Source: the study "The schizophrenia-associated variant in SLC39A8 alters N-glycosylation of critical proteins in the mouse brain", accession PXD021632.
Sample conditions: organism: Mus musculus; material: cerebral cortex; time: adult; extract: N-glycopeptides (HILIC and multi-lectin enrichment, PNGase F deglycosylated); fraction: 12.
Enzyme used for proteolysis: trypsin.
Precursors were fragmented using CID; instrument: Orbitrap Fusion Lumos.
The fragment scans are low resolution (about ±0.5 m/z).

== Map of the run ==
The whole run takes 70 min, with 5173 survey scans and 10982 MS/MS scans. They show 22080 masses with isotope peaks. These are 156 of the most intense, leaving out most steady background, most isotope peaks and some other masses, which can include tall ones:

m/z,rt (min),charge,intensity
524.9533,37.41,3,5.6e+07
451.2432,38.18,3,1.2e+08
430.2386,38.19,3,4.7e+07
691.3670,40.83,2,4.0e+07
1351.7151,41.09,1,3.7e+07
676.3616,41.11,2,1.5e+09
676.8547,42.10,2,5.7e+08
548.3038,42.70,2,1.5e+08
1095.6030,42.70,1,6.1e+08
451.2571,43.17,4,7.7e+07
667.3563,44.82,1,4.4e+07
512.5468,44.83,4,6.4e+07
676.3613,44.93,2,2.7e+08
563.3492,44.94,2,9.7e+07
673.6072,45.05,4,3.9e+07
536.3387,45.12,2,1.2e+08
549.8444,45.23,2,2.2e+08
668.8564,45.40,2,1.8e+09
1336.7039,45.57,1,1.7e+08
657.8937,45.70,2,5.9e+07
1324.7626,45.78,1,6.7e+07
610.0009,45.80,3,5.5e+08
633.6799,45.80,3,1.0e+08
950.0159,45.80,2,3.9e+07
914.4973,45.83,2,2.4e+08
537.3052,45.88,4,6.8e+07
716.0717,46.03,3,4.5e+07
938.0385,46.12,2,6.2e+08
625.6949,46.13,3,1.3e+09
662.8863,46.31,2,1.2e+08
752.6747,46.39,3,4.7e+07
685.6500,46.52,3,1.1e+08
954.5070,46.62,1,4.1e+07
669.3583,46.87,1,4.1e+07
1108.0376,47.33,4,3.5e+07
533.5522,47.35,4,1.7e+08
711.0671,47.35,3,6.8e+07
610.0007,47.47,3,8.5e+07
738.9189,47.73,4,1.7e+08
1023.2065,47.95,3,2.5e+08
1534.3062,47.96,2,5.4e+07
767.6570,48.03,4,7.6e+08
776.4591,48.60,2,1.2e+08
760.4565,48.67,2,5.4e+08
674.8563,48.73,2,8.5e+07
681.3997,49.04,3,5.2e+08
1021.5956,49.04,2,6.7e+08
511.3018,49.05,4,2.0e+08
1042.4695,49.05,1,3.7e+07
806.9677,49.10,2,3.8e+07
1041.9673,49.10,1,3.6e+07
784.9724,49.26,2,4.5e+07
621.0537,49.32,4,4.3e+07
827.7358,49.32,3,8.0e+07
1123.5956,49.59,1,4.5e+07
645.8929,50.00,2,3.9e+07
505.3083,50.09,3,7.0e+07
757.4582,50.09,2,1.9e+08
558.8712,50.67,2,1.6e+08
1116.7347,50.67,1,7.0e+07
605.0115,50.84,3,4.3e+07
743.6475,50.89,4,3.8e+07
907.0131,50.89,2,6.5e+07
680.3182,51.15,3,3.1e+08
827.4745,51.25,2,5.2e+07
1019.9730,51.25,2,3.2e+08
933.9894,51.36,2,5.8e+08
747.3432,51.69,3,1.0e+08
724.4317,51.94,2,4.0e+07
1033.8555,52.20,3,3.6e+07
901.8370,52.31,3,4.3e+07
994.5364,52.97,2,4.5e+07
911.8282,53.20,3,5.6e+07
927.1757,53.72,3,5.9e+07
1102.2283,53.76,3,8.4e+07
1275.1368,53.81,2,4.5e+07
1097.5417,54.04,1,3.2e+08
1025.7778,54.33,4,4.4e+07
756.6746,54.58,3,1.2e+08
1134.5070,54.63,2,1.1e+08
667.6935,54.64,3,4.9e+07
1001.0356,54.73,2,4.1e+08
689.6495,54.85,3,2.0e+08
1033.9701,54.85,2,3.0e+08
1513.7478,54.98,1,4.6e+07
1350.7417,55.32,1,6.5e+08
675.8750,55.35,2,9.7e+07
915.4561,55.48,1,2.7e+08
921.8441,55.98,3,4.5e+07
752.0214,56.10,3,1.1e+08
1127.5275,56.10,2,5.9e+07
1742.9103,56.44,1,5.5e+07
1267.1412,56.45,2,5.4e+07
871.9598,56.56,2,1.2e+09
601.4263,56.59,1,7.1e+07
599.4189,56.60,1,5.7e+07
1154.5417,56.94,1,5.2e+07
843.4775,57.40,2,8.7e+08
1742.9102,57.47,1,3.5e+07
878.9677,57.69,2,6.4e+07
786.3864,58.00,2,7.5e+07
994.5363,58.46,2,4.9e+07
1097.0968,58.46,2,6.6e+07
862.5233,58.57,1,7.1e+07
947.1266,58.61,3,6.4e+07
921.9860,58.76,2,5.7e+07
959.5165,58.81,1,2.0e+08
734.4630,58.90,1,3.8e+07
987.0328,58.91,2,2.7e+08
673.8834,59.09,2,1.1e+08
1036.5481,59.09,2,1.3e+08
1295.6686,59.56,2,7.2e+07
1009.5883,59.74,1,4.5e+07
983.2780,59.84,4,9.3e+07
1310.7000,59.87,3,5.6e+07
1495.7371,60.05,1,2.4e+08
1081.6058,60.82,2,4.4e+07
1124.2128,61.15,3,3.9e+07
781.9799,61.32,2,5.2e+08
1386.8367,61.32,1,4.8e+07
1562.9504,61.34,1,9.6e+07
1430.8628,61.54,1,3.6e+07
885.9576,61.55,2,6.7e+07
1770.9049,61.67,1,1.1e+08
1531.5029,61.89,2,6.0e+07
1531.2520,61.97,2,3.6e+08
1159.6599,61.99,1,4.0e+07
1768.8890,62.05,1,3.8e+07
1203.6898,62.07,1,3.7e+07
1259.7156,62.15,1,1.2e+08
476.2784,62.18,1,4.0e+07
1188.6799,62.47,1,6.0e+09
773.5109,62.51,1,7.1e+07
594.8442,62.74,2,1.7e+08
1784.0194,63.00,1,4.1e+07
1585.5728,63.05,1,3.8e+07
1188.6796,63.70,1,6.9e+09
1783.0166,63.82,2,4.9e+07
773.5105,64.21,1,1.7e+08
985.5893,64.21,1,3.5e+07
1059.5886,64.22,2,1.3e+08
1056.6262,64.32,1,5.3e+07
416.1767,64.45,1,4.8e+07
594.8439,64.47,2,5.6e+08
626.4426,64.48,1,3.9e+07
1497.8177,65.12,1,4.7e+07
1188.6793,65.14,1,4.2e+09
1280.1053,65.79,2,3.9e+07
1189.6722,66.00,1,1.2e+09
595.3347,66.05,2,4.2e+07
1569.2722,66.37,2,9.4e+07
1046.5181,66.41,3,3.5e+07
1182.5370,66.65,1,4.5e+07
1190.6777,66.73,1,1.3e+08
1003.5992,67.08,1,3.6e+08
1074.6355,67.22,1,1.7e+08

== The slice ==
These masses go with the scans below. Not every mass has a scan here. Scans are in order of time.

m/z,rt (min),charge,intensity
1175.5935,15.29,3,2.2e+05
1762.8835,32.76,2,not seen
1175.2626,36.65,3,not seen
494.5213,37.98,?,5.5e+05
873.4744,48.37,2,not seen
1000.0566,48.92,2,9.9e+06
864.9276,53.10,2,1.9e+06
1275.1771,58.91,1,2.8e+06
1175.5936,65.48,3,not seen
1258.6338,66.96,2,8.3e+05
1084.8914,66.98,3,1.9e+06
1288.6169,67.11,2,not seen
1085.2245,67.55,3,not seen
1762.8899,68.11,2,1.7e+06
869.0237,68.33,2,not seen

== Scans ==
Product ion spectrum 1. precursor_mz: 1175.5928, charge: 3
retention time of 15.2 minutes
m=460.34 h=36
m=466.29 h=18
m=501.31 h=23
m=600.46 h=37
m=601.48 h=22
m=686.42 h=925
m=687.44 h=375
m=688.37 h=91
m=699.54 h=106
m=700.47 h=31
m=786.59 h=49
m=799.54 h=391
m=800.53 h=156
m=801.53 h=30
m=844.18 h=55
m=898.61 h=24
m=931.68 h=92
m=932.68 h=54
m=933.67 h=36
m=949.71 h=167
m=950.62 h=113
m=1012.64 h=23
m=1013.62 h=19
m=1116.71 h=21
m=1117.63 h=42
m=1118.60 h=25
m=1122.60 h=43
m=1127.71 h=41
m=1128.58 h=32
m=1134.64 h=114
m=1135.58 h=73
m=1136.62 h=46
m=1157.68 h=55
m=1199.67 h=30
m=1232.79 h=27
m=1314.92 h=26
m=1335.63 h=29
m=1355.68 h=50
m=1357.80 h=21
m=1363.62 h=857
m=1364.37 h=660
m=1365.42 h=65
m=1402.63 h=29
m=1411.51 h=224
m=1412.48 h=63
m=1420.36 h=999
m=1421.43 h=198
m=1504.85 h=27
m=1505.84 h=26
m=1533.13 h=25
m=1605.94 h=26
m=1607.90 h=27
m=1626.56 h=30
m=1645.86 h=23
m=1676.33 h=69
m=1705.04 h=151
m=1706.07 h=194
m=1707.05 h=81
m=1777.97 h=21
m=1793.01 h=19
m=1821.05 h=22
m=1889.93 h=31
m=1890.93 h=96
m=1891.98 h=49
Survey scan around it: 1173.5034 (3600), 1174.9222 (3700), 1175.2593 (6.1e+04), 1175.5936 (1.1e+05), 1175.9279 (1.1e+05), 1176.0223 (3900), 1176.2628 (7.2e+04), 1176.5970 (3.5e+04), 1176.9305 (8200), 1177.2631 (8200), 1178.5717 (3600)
Best match: [+229.1629]-LSAVVSYPN[+0.9840]ADSATVSYDVDLDNVLPEWVR (confidence 0.80); something else (confidence 0.20)
Ions assigned:
  460.34 y3
  501.31 b3
  600.46 b4
  686.42 y5
  687.44 y5 isotope
  699.54 b5
  700.47 b5 isotope
  786.59 b6
  799.54 y6
  800.53 y6 isotope
  898.61 y7
  931.68 b7-H2O
  932.68 b7-H2O isotope
  949.71 b7
  950.62 b7 isotope
  1012.64 y8
  1127.71 y9
  1128.58 y9 isotope
  1199.67 b21++
  1232.79 b10
  1355.68 y11
  1363.62 b24++
  1411.51 b25-H2O++
  1420.36 b25++
  1626.56 b28++
  1706.07 b15
  1707.05 b15 isotope
  1793.01 b16

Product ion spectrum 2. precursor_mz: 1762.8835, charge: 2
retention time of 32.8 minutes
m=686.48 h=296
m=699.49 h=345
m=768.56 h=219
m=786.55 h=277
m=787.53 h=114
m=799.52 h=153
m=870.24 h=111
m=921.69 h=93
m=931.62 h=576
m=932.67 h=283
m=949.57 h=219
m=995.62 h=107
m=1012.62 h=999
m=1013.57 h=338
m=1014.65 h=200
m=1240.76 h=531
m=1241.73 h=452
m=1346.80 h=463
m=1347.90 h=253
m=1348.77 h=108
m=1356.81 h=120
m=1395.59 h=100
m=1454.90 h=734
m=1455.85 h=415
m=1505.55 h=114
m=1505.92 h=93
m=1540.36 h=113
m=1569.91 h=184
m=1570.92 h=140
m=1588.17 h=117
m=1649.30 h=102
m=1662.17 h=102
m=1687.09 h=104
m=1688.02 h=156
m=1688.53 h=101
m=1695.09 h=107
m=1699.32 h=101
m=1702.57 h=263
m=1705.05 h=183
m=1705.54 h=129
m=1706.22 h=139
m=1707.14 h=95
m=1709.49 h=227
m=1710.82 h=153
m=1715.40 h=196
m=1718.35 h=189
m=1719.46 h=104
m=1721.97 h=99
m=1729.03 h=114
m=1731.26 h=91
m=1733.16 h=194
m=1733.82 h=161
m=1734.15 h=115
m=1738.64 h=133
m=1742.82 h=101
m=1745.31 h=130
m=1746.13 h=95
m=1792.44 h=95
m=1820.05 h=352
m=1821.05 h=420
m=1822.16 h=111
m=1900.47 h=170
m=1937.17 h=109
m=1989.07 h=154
Best match: [+229.1629]-LSAVVSYPNADSATVSYDVDLDN[+0.9840]VLPEWVR (confidence 0.45); [+229.1629]-LSAVVSYPNADSATVSYDVDLDNVLPEWVR isolated at M+1 (confidence 0.30); something else (confidence 0.25)
Ions assigned (top candidate):
  686.48 y5
  699.49 b5
  768.56 b6-H2O
  786.55 b6
  787.53 b6 isotope
  799.52 y6
  921.69 a7
  931.62 b7-H2O
  932.67 b7-H2O isotope
  949.57 b7
  995.62 y8-H2O
  1241.73 y10
  1346.80 b11
  1347.90 b11 isotope
  1356.81 y11
  1455.85 y12
  1688.02 b15-NH3
  1705.05 b15
  1733.82 y14

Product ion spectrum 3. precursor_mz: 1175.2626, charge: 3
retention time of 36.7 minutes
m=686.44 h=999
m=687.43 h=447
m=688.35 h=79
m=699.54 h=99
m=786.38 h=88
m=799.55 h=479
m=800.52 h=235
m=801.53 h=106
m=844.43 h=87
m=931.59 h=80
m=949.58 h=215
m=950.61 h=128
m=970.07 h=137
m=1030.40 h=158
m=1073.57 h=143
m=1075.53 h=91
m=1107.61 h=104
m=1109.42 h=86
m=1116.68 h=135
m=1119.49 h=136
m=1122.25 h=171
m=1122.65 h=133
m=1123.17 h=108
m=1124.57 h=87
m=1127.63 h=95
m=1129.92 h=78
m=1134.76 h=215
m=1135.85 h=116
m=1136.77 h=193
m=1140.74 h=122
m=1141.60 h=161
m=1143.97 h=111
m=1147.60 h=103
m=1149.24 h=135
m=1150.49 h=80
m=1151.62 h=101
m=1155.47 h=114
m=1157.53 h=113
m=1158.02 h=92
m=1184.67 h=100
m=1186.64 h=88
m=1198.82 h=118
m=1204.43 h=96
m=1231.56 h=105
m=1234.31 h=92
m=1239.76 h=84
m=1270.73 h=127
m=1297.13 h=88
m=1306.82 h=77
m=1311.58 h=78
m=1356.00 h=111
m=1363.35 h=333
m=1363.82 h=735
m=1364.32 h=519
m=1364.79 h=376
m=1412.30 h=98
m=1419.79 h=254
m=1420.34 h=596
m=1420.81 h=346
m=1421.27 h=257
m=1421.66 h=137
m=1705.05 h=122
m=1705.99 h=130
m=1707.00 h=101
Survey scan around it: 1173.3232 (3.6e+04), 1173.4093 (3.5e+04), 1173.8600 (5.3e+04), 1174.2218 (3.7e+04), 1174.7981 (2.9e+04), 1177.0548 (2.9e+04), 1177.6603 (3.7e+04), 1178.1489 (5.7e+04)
Best match: [+229.1629]-LSAVVSYPNADSATVSYDVDLDNVLPEWVR (confidence 0.90)
Ions assigned:
  686.44 y5
  687.43 y5 isotope
  699.54 b5
  786.38 b6
  799.55 y6
  800.52 y6 isotope
  931.59 b7-H2O
  949.58 b7
  950.61 b7 isotope
  1127.63 y9
  1239.76 y22++
  1356.00 y11
  1363.35 b24++
  1419.79 b25++
  1705.05 b15
  1705.99 b15 isotope

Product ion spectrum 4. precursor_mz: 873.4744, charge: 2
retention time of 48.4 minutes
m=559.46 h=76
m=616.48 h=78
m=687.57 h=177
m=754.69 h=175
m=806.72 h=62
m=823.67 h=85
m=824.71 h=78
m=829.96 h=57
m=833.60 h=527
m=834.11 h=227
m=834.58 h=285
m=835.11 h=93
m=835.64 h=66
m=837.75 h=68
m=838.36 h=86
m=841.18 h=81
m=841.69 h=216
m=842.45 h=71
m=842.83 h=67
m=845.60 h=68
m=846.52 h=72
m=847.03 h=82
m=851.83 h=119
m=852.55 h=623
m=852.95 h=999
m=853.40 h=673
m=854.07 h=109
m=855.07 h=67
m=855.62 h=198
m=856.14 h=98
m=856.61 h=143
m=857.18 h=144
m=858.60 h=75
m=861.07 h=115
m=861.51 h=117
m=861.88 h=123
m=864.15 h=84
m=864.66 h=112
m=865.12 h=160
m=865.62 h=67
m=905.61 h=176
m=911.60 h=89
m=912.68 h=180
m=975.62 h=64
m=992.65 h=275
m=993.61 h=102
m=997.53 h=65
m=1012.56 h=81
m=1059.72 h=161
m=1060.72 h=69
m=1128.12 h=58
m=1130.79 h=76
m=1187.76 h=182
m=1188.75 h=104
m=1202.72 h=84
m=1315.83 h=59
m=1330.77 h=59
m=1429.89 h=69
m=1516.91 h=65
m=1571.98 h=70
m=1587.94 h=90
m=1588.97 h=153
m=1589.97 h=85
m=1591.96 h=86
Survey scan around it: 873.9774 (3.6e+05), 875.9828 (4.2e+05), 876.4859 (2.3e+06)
Best match: [+229.1629]-SNQGAFASPIQLQR (confidence 0.99)
Ions assigned:
  559.46 b3
  616.48 b4
  687.57 b5
  754.69 y6
  823.67 y7-H2O
  834.58 b6
  841.69 y7
  864.66 prec-H2O++
  905.61 b7
  912.68 y8
  975.62 b8-NH3
  992.65 b8
  993.61 b8 isotope
  1059.72 y9
  1060.72 y9 isotope
  1130.79 y10
  1187.76 y11
  1188.75 y11 isotope
  1202.72 b10
  1315.83 y12
  1330.77 b11
  1429.89 y13
  1571.98 b13

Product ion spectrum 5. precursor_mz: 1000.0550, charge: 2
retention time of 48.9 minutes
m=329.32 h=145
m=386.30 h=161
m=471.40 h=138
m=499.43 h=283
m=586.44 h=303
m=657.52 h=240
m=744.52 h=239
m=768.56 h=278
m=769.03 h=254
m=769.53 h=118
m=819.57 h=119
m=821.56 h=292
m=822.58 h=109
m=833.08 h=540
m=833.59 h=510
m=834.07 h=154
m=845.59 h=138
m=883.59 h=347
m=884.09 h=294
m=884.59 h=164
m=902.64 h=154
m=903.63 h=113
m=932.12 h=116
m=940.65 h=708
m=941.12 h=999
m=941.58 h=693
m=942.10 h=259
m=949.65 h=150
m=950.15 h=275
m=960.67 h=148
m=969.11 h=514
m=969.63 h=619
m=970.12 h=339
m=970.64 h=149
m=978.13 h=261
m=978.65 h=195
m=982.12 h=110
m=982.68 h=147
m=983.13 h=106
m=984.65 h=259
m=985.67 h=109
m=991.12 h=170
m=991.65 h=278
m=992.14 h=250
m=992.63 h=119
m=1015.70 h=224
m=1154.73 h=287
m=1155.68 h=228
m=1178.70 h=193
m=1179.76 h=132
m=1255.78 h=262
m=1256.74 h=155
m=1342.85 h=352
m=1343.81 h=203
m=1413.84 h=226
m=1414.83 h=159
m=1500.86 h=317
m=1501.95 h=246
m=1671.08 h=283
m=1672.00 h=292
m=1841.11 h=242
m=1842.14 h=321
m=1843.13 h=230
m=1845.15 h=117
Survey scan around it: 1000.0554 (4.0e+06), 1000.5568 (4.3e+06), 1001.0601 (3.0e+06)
Best match: [+229.1629]-VGLSASTGLYK[+229.1629]ETNT (confidence 0.99)
Ions assigned:
  329.32 b1
  386.30 b2
  471.40 a3
  499.43 b3
  586.44 b4
  657.52 b5
  744.52 b6
  768.56 b11++
  821.56 y5
  822.58 y5 isotope
  833.08 b12++
  845.59 b7
  883.59 b13++
  902.64 b8
  903.63 b8 isotope
  940.65 b14++
  984.65 y6
  985.67 y6 isotope
  991.12 prec-H2O++
  1015.70 b9
  1154.73 y8
  1155.68 y8 isotope
  1178.70 b10
  1179.76 b10 isotope
  1255.78 y9
  1256.74 y9 isotope
  1342.85 y10
  1343.81 y10 isotope
  1413.84 y11
  1414.83 y11 isotope
  1500.86 y12
  1501.95 y12 isotope
  1671.08 y14
  1672.00 y14 isotope

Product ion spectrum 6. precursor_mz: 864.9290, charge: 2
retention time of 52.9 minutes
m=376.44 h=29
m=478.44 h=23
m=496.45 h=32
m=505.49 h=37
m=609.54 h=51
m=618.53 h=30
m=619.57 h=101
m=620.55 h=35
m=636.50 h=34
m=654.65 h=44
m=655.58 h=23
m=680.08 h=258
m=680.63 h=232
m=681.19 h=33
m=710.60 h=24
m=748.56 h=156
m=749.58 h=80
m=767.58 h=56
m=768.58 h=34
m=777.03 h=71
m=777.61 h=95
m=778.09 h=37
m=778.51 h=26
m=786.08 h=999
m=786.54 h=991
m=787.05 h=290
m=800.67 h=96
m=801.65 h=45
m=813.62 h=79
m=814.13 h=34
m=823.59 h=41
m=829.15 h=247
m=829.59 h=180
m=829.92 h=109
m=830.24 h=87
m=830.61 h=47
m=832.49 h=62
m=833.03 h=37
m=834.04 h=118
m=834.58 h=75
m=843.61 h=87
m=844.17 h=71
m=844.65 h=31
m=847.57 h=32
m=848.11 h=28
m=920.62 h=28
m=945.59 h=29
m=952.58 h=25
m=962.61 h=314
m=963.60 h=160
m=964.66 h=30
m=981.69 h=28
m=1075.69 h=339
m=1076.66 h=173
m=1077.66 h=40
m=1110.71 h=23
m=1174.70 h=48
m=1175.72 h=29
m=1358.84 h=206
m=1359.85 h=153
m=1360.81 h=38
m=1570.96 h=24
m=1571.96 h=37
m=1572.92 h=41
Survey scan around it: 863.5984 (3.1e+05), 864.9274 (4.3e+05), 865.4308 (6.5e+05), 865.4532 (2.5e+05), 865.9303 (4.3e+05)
Best match: SAPDPSVITLENSWGR (confidence 0.99)
Ions assigned:
  505.49 y4
  619.57 y5
  620.55 y5 isotope
  636.50 b7-H2O
  680.08 y12++
  748.56 y6
  749.58 y6 isotope
  767.58 b8
  768.58 b8 isotope
  786.08 y14++
  843.61 y7-H2O
  945.59 y8-NH3
  962.61 y8
  981.69 b10
  1075.69 y9
  1076.66 y9 isotope
  1110.71 b11
  1174.70 y10
  1175.72 y10 isotope
  1358.84 y12
  1359.85 y12 isotope
  1570.96 y14

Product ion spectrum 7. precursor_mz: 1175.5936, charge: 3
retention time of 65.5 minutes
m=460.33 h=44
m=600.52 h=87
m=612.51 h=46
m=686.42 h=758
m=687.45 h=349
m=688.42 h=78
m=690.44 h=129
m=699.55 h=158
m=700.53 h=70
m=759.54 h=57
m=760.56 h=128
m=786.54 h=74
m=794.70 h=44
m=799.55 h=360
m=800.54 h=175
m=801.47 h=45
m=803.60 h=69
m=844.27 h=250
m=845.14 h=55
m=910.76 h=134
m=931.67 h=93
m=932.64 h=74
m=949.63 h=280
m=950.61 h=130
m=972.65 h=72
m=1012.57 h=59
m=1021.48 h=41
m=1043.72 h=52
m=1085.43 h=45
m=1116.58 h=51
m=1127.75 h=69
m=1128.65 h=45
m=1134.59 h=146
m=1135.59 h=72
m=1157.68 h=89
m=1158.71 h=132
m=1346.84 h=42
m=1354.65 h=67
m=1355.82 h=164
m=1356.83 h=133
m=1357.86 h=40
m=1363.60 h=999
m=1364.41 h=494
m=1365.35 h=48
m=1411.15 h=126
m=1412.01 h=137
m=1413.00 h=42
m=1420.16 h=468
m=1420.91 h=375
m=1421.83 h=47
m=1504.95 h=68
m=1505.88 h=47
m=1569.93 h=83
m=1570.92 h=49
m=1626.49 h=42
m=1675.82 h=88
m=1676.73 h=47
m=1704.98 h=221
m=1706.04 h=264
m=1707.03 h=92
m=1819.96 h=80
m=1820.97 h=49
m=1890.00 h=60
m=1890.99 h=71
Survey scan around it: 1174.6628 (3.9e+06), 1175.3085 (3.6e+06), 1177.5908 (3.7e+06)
Best match: [+229.1629]-LSAVVSYPNADSATVSYDVDLDNVLPEWVR isolated at M+1 (confidence 0.30); [+229.1629]-LSAVVSYPN[+0.9840]ADSATVSYDVDLDNVLPEWVR (confidence 0.25); [+229.1629]-LSAVVSYPNADSATVSYDVDLDN[+0.9840]VLPEWVR (confidence 0.05); something else (confidence 0.40)
Ions assigned (top candidate):
  460.33 y3
  600.52 b4
  686.42 y5
  687.45 y5 isotope
  699.55 b5
  700.53 b5 isotope
  786.54 b6
  799.55 y6
  800.54 y6 isotope
  844.27 b15-H2O++
  910.76 y15++
  931.67 b7-H2O
  949.63 b7
  950.61 b7 isotope
  1012.57 y8
  1127.75 y9
  1128.65 y9 isotope
  1346.84 b11
  1355.82 y11
  1356.83 y11 isotope
  1363.60 b24++
  1420.16 b25++
  1504.95 b13
  1505.88 b13 isotope
  1569.93 y13
  1570.92 y13 isotope
  1675.82 b29++
  1704.98 b15
  1706.04 b15 isotope
  1819.96 y15
  1820.97 y15 isotope

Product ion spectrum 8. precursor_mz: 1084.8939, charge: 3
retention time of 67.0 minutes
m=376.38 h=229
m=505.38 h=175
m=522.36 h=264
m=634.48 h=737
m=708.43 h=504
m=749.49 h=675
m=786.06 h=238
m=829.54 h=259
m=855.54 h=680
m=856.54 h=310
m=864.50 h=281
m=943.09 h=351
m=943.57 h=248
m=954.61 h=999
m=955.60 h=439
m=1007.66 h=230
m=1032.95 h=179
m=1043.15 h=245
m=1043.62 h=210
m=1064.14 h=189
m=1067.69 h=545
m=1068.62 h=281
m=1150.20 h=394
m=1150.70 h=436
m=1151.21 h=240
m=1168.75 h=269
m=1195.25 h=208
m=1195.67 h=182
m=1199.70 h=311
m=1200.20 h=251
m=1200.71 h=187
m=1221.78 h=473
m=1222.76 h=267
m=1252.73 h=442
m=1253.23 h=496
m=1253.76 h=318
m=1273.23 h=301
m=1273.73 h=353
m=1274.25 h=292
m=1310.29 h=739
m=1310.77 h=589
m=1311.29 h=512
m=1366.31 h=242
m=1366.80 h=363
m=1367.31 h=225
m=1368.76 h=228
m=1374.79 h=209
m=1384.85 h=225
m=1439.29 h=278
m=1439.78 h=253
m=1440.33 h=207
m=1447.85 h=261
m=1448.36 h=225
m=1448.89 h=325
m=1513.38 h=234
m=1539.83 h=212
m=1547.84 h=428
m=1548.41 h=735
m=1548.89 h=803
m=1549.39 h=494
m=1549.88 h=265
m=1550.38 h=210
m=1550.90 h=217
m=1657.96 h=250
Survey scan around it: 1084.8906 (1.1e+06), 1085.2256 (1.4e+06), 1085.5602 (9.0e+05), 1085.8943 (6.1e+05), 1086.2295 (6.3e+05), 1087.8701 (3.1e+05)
Best match: [+229.1629]-EYWFVLTAENLSWYK[+229.1629]DDEEK[+229.1629] (confidence 0.99)
Ions assigned:
  376.38 y1
  505.38 y2
  522.36 b2
  634.48 y3
  708.43 b3
  749.49 y4
  786.06 y8++
  829.54 y9++
  855.54 b4
  856.54 b4 isotope
  864.50 y5
  943.09 y11++
  954.61 b5
  955.60 b5 isotope
  1007.66 y12++ or b14-H2O++
  1043.15 y13++
  1067.69 b6
  1068.62 b6 isotope
  1150.20 y15++
  1168.75 b7
  1195.25 b15++
  1199.70 y16++
  1221.78 y6
  1222.76 y6 isotope
  1252.73 b16++
  1273.23 y17++
  1310.29 b17++
  1368.76 b9
  1374.79 b18++
  1384.85 y7
  1447.85 y19++
  1657.96 y9

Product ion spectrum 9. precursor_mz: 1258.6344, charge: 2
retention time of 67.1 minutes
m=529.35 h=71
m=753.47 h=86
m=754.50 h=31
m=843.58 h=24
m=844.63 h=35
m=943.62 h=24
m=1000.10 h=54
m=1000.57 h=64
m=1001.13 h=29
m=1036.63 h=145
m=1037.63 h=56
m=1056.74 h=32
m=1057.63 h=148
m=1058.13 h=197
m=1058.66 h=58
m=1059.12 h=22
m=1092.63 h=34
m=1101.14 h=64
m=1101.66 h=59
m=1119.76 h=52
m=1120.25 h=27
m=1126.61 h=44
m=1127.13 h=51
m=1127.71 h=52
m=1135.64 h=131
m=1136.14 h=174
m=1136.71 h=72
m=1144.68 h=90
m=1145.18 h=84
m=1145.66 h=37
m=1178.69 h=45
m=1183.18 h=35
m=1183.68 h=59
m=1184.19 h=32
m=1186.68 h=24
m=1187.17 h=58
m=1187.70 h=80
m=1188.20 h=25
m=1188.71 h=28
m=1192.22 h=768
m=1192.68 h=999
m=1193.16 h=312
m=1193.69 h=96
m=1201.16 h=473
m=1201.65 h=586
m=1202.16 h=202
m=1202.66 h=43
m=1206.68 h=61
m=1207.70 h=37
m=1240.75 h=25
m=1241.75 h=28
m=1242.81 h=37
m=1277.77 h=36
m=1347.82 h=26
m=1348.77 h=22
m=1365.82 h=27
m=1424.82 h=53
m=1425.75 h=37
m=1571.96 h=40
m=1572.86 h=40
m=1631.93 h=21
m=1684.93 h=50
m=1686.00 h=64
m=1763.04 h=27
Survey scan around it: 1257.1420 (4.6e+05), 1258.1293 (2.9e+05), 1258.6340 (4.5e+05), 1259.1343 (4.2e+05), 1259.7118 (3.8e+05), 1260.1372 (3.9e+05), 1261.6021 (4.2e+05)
Best match: [+229.1629]-SPDSHPADGIAFFISNIDSSIP (confidence 0.90)
Ions assigned:
  529.35 b3
  753.47 b5
  754.50 b5 isotope
  1036.63 b8
  1037.63 b8 isotope
  1057.63 b18++
  1092.63 y10
  1135.64 b20-H2O++
  1144.68 b20++
  1178.69 a10
  1192.22 b21-H2O++
  1201.16 b21++
  1206.68 b10
  1207.70 b10 isotope
  1277.77 b11
  1424.82 b12
  1425.75 b12 isotope
  1571.96 b13
  1572.86 b13 isotope
  1684.93 b14
  1686.00 b14 isotope

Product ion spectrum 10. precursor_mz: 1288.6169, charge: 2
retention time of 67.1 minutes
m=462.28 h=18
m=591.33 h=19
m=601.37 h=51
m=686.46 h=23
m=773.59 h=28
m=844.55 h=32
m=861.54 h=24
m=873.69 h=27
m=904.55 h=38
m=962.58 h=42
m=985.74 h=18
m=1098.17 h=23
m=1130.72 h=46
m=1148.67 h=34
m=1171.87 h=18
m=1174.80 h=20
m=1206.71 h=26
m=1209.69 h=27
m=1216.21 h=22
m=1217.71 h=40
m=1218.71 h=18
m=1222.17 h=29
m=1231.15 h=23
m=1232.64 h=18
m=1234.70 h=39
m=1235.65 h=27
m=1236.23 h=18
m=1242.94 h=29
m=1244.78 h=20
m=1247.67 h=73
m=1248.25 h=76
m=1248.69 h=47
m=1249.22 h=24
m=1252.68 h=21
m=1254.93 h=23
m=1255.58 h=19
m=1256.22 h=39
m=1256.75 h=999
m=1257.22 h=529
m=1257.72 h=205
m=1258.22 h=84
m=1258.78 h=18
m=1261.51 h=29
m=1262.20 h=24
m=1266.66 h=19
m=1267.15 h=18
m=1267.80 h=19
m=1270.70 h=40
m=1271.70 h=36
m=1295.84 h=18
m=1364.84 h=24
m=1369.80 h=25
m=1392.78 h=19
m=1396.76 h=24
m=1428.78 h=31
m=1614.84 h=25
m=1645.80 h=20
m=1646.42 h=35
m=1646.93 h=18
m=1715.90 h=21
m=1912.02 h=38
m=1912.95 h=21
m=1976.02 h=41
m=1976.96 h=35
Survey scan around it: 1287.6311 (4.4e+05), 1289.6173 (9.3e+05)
Best match: [+229.1629]-VASNPYTWFTM[+15.9949]EALEETWR (confidence 0.90)
Ions assigned:
  462.28 y3
  591.33 y4
  601.37 b4
  844.55 b6-NH3
  861.54 b6
  904.55 y7
  962.58 b7
  1130.72 b8-H2O
  1148.67 b8
  1396.76 b10
  1428.78 y11
  1614.84 y12
  1976.02 y15
  1976.96 y15 isotope

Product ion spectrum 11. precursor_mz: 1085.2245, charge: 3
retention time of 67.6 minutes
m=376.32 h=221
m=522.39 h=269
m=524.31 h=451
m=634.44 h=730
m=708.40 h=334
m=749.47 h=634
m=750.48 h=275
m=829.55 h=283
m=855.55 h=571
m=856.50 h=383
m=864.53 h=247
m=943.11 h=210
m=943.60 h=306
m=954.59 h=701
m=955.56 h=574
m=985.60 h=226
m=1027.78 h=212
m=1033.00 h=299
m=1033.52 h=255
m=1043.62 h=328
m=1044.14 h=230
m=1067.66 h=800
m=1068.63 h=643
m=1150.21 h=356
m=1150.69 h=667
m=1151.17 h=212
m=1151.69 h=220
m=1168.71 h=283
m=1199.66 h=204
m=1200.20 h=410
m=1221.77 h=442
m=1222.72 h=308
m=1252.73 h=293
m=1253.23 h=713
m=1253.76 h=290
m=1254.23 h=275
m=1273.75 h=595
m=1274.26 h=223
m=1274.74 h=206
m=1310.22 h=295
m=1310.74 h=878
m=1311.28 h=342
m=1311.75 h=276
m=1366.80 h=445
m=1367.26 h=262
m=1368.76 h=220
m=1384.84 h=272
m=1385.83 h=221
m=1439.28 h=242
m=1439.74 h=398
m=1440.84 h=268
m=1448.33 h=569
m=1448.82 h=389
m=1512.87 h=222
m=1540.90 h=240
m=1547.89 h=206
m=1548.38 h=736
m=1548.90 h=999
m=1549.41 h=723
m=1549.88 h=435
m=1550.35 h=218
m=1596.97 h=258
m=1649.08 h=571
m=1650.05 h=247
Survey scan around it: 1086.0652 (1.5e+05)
Relative to scan 8, the neutral mass is about 0.99 Da heavier. Shared peaks include scan 8's y4, y5, y6, y7, y9++, y13++, y15++ and y19++.
Best match: [+229.1629]-EYWFVLTAEN[+0.9840]LSWYK[+229.1629]DDEEK[+229.1629] (confidence 0.60); [+229.1629]-EYWFVLTAENLSWYK[+229.1629]DDEEK[+229.1629] isolated at M+1 (confidence 0.30)
The 1 Da shift has two readings: isotope or deamidation.
Ions assigned (top candidate):
  376.32 y1
  522.39 b2
  634.44 y3
  708.40 b3
  749.47 y4
  750.48 y4 isotope
  829.55 y9++
  855.55 b4
  856.50 b4 isotope
  864.53 y5
  943.60 y11++
  954.59 b5
  1043.62 y13++
  1067.66 b6
  1068.63 b6 isotope
  1150.69 y15++
  1168.71 b7
  1200.20 y16++
  1221.77 y6
  1222.72 y6 isotope
  1253.23 b16++
  1273.75 y17++
  1310.74 b17++
  1366.80 y18++
  1368.76 b9
  1384.84 y7
  1385.83 y7 isotope
  1439.74 b19++
  1448.33 y19++
  1596.97 b11

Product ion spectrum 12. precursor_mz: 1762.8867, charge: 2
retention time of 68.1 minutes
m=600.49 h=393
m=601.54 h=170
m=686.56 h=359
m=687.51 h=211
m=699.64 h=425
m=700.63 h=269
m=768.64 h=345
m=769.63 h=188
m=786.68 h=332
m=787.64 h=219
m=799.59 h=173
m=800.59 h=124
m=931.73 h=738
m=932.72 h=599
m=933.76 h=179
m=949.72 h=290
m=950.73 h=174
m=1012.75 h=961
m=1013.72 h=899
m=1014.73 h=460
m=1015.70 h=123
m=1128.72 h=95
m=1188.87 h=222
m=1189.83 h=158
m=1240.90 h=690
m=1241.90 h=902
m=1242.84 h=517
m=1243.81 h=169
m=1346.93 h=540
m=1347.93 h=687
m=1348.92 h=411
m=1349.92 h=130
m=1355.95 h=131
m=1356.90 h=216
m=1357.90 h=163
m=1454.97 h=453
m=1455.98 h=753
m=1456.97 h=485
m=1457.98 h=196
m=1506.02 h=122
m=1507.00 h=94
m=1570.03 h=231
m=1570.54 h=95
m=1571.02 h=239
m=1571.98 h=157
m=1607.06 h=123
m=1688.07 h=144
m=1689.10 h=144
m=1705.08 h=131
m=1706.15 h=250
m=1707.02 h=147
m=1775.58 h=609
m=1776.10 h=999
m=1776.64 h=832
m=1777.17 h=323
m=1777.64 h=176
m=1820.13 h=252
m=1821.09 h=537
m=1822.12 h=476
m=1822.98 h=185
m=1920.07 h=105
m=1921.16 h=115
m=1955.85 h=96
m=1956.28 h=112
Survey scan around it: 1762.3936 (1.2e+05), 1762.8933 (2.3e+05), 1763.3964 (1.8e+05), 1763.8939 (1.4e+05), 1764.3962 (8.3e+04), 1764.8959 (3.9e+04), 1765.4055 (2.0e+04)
Best match: [+229.1629]-LSAVVSYPNADSATVSYDVDLDNVLPEWVR isolated at M+1 (confidence 0.45); [+229.1629]-LSAVVSYPN[+0.9840]ADSATVSYDVDLDNVLPEWVR (confidence 0.30); [+229.1629]-LSAVVSYPNADSATVSYDVDLDN[+0.9840]VLPEWVR (confidence 0.15)
The 1 Da shift has two readings: isotope or deamidation.
Ions assigned (top candidate):
  600.49 b4
  601.54 b4 isotope
  686.56 y5
  687.51 y5 isotope
  699.64 b5
  768.64 b6-H2O
  769.63 b6-H2O isotope
  786.68 b6
  787.64 b6 isotope
  799.59 y6
  931.73 b7-H2O
  949.72 b7
  950.73 b7 isotope
  1012.75 y8
  1240.90 y10
  1346.93 b11
  1355.95 y11
  1454.97 y12
  1570.03 y13
  1688.07 b15-NH3
  1689.10 b15-NH3 isotope
  1705.08 b15
  1820.13 y15

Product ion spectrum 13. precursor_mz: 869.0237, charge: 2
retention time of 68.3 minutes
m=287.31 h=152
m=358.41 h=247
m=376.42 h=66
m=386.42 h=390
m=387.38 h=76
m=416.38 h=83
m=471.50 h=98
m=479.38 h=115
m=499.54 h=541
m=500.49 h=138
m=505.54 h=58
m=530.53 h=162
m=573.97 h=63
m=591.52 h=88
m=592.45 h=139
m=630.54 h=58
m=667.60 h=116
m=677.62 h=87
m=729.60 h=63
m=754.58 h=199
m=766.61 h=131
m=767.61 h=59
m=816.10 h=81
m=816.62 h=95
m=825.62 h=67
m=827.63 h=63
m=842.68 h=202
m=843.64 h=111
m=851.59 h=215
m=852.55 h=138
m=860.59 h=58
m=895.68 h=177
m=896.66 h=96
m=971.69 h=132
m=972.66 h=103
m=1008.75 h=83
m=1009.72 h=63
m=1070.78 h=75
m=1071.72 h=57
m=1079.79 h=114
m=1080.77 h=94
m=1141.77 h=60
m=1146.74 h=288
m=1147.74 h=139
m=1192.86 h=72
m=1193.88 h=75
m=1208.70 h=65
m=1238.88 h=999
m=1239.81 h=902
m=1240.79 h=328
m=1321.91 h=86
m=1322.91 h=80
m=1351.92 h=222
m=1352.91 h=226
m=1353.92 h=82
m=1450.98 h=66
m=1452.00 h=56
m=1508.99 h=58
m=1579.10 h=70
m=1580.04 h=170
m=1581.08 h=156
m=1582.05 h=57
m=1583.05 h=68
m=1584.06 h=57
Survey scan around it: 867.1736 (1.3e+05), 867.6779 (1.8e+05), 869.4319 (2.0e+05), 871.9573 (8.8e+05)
Best match: [+229.1629]-GVLPAVELAIEQIR (confidence 0.99)
Ions assigned:
  287.31 b1
  358.41 a2
  386.42 b2
  387.38 b2 isotope
  416.38 y3
  471.50 a3
  499.54 b3
  500.49 b3 isotope
  667.60 b5
  729.60 y6
  766.61 b6
  767.61 b6 isotope
  825.62 y7-NH3
  842.68 y7
  843.64 y7 isotope
  895.68 b7
  896.66 b7 isotope
  971.69 y8
  972.66 y8 isotope
  1008.75 b8
  1009.72 b8 isotope
  1070.78 y9
  1071.72 y9 isotope
  1079.79 b9
  1080.77 b9 isotope
  1141.77 y10
  1192.86 b10
  1238.88 y11
  1239.81 y11 isotope
  1321.91 b11
  1322.91 b11 isotope
  1351.92 y12
  1352.91 y12 isotope
  1450.98 y13
  1452.00 y13 isotope

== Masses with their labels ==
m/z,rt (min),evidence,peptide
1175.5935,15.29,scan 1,[+229.1629]-LSAVVSYPN[+0.9840]ADSATVSYDVDLDNVLPEWVR (uncertain)
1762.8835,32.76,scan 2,[+229.1629]-LSAVVSYPNADSATVSYDVDLDN[+0.9840]VLPEWVR (only a guess)
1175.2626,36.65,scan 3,[+229.1629]-LSAVVSYPNADSATVSYDVDLDNVLPEWVR
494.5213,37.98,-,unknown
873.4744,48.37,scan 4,[+229.1629]-SNQGAFASPIQLQR
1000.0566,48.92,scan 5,[+229.1629]-VGLSASTGLYK[+229.1629]ETNT
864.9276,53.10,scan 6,SAPDPSVITLENSWGR
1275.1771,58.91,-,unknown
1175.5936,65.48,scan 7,[+229.1629]-LSAVVSYPNADSATVSYDVDLDNVLPEWVR isolated at M+1 (only a guess)
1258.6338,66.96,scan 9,[+229.1629]-SPDSHPADGIAFFISNIDSSIP
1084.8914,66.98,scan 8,[+229.1629]-EYWFVLTAENLSWYK[+229.1629]DDEEK[+229.1629]
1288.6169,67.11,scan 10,[+229.1629]-VASNPYTWFTM[+15.9949]EALEETWR
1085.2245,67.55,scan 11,[+229.1629]-EYWFVLTAEN[+0.9840]LSWYK[+229.1629]DDEEK[+229.1629] (uncertain)
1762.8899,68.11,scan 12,[+229.1629]-LSAVVSYPNADSATVSYDVDLDNVLPEWVR isolated at M+1 (uncertain)
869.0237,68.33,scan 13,[+229.1629]-GVLPAVELAIEQIR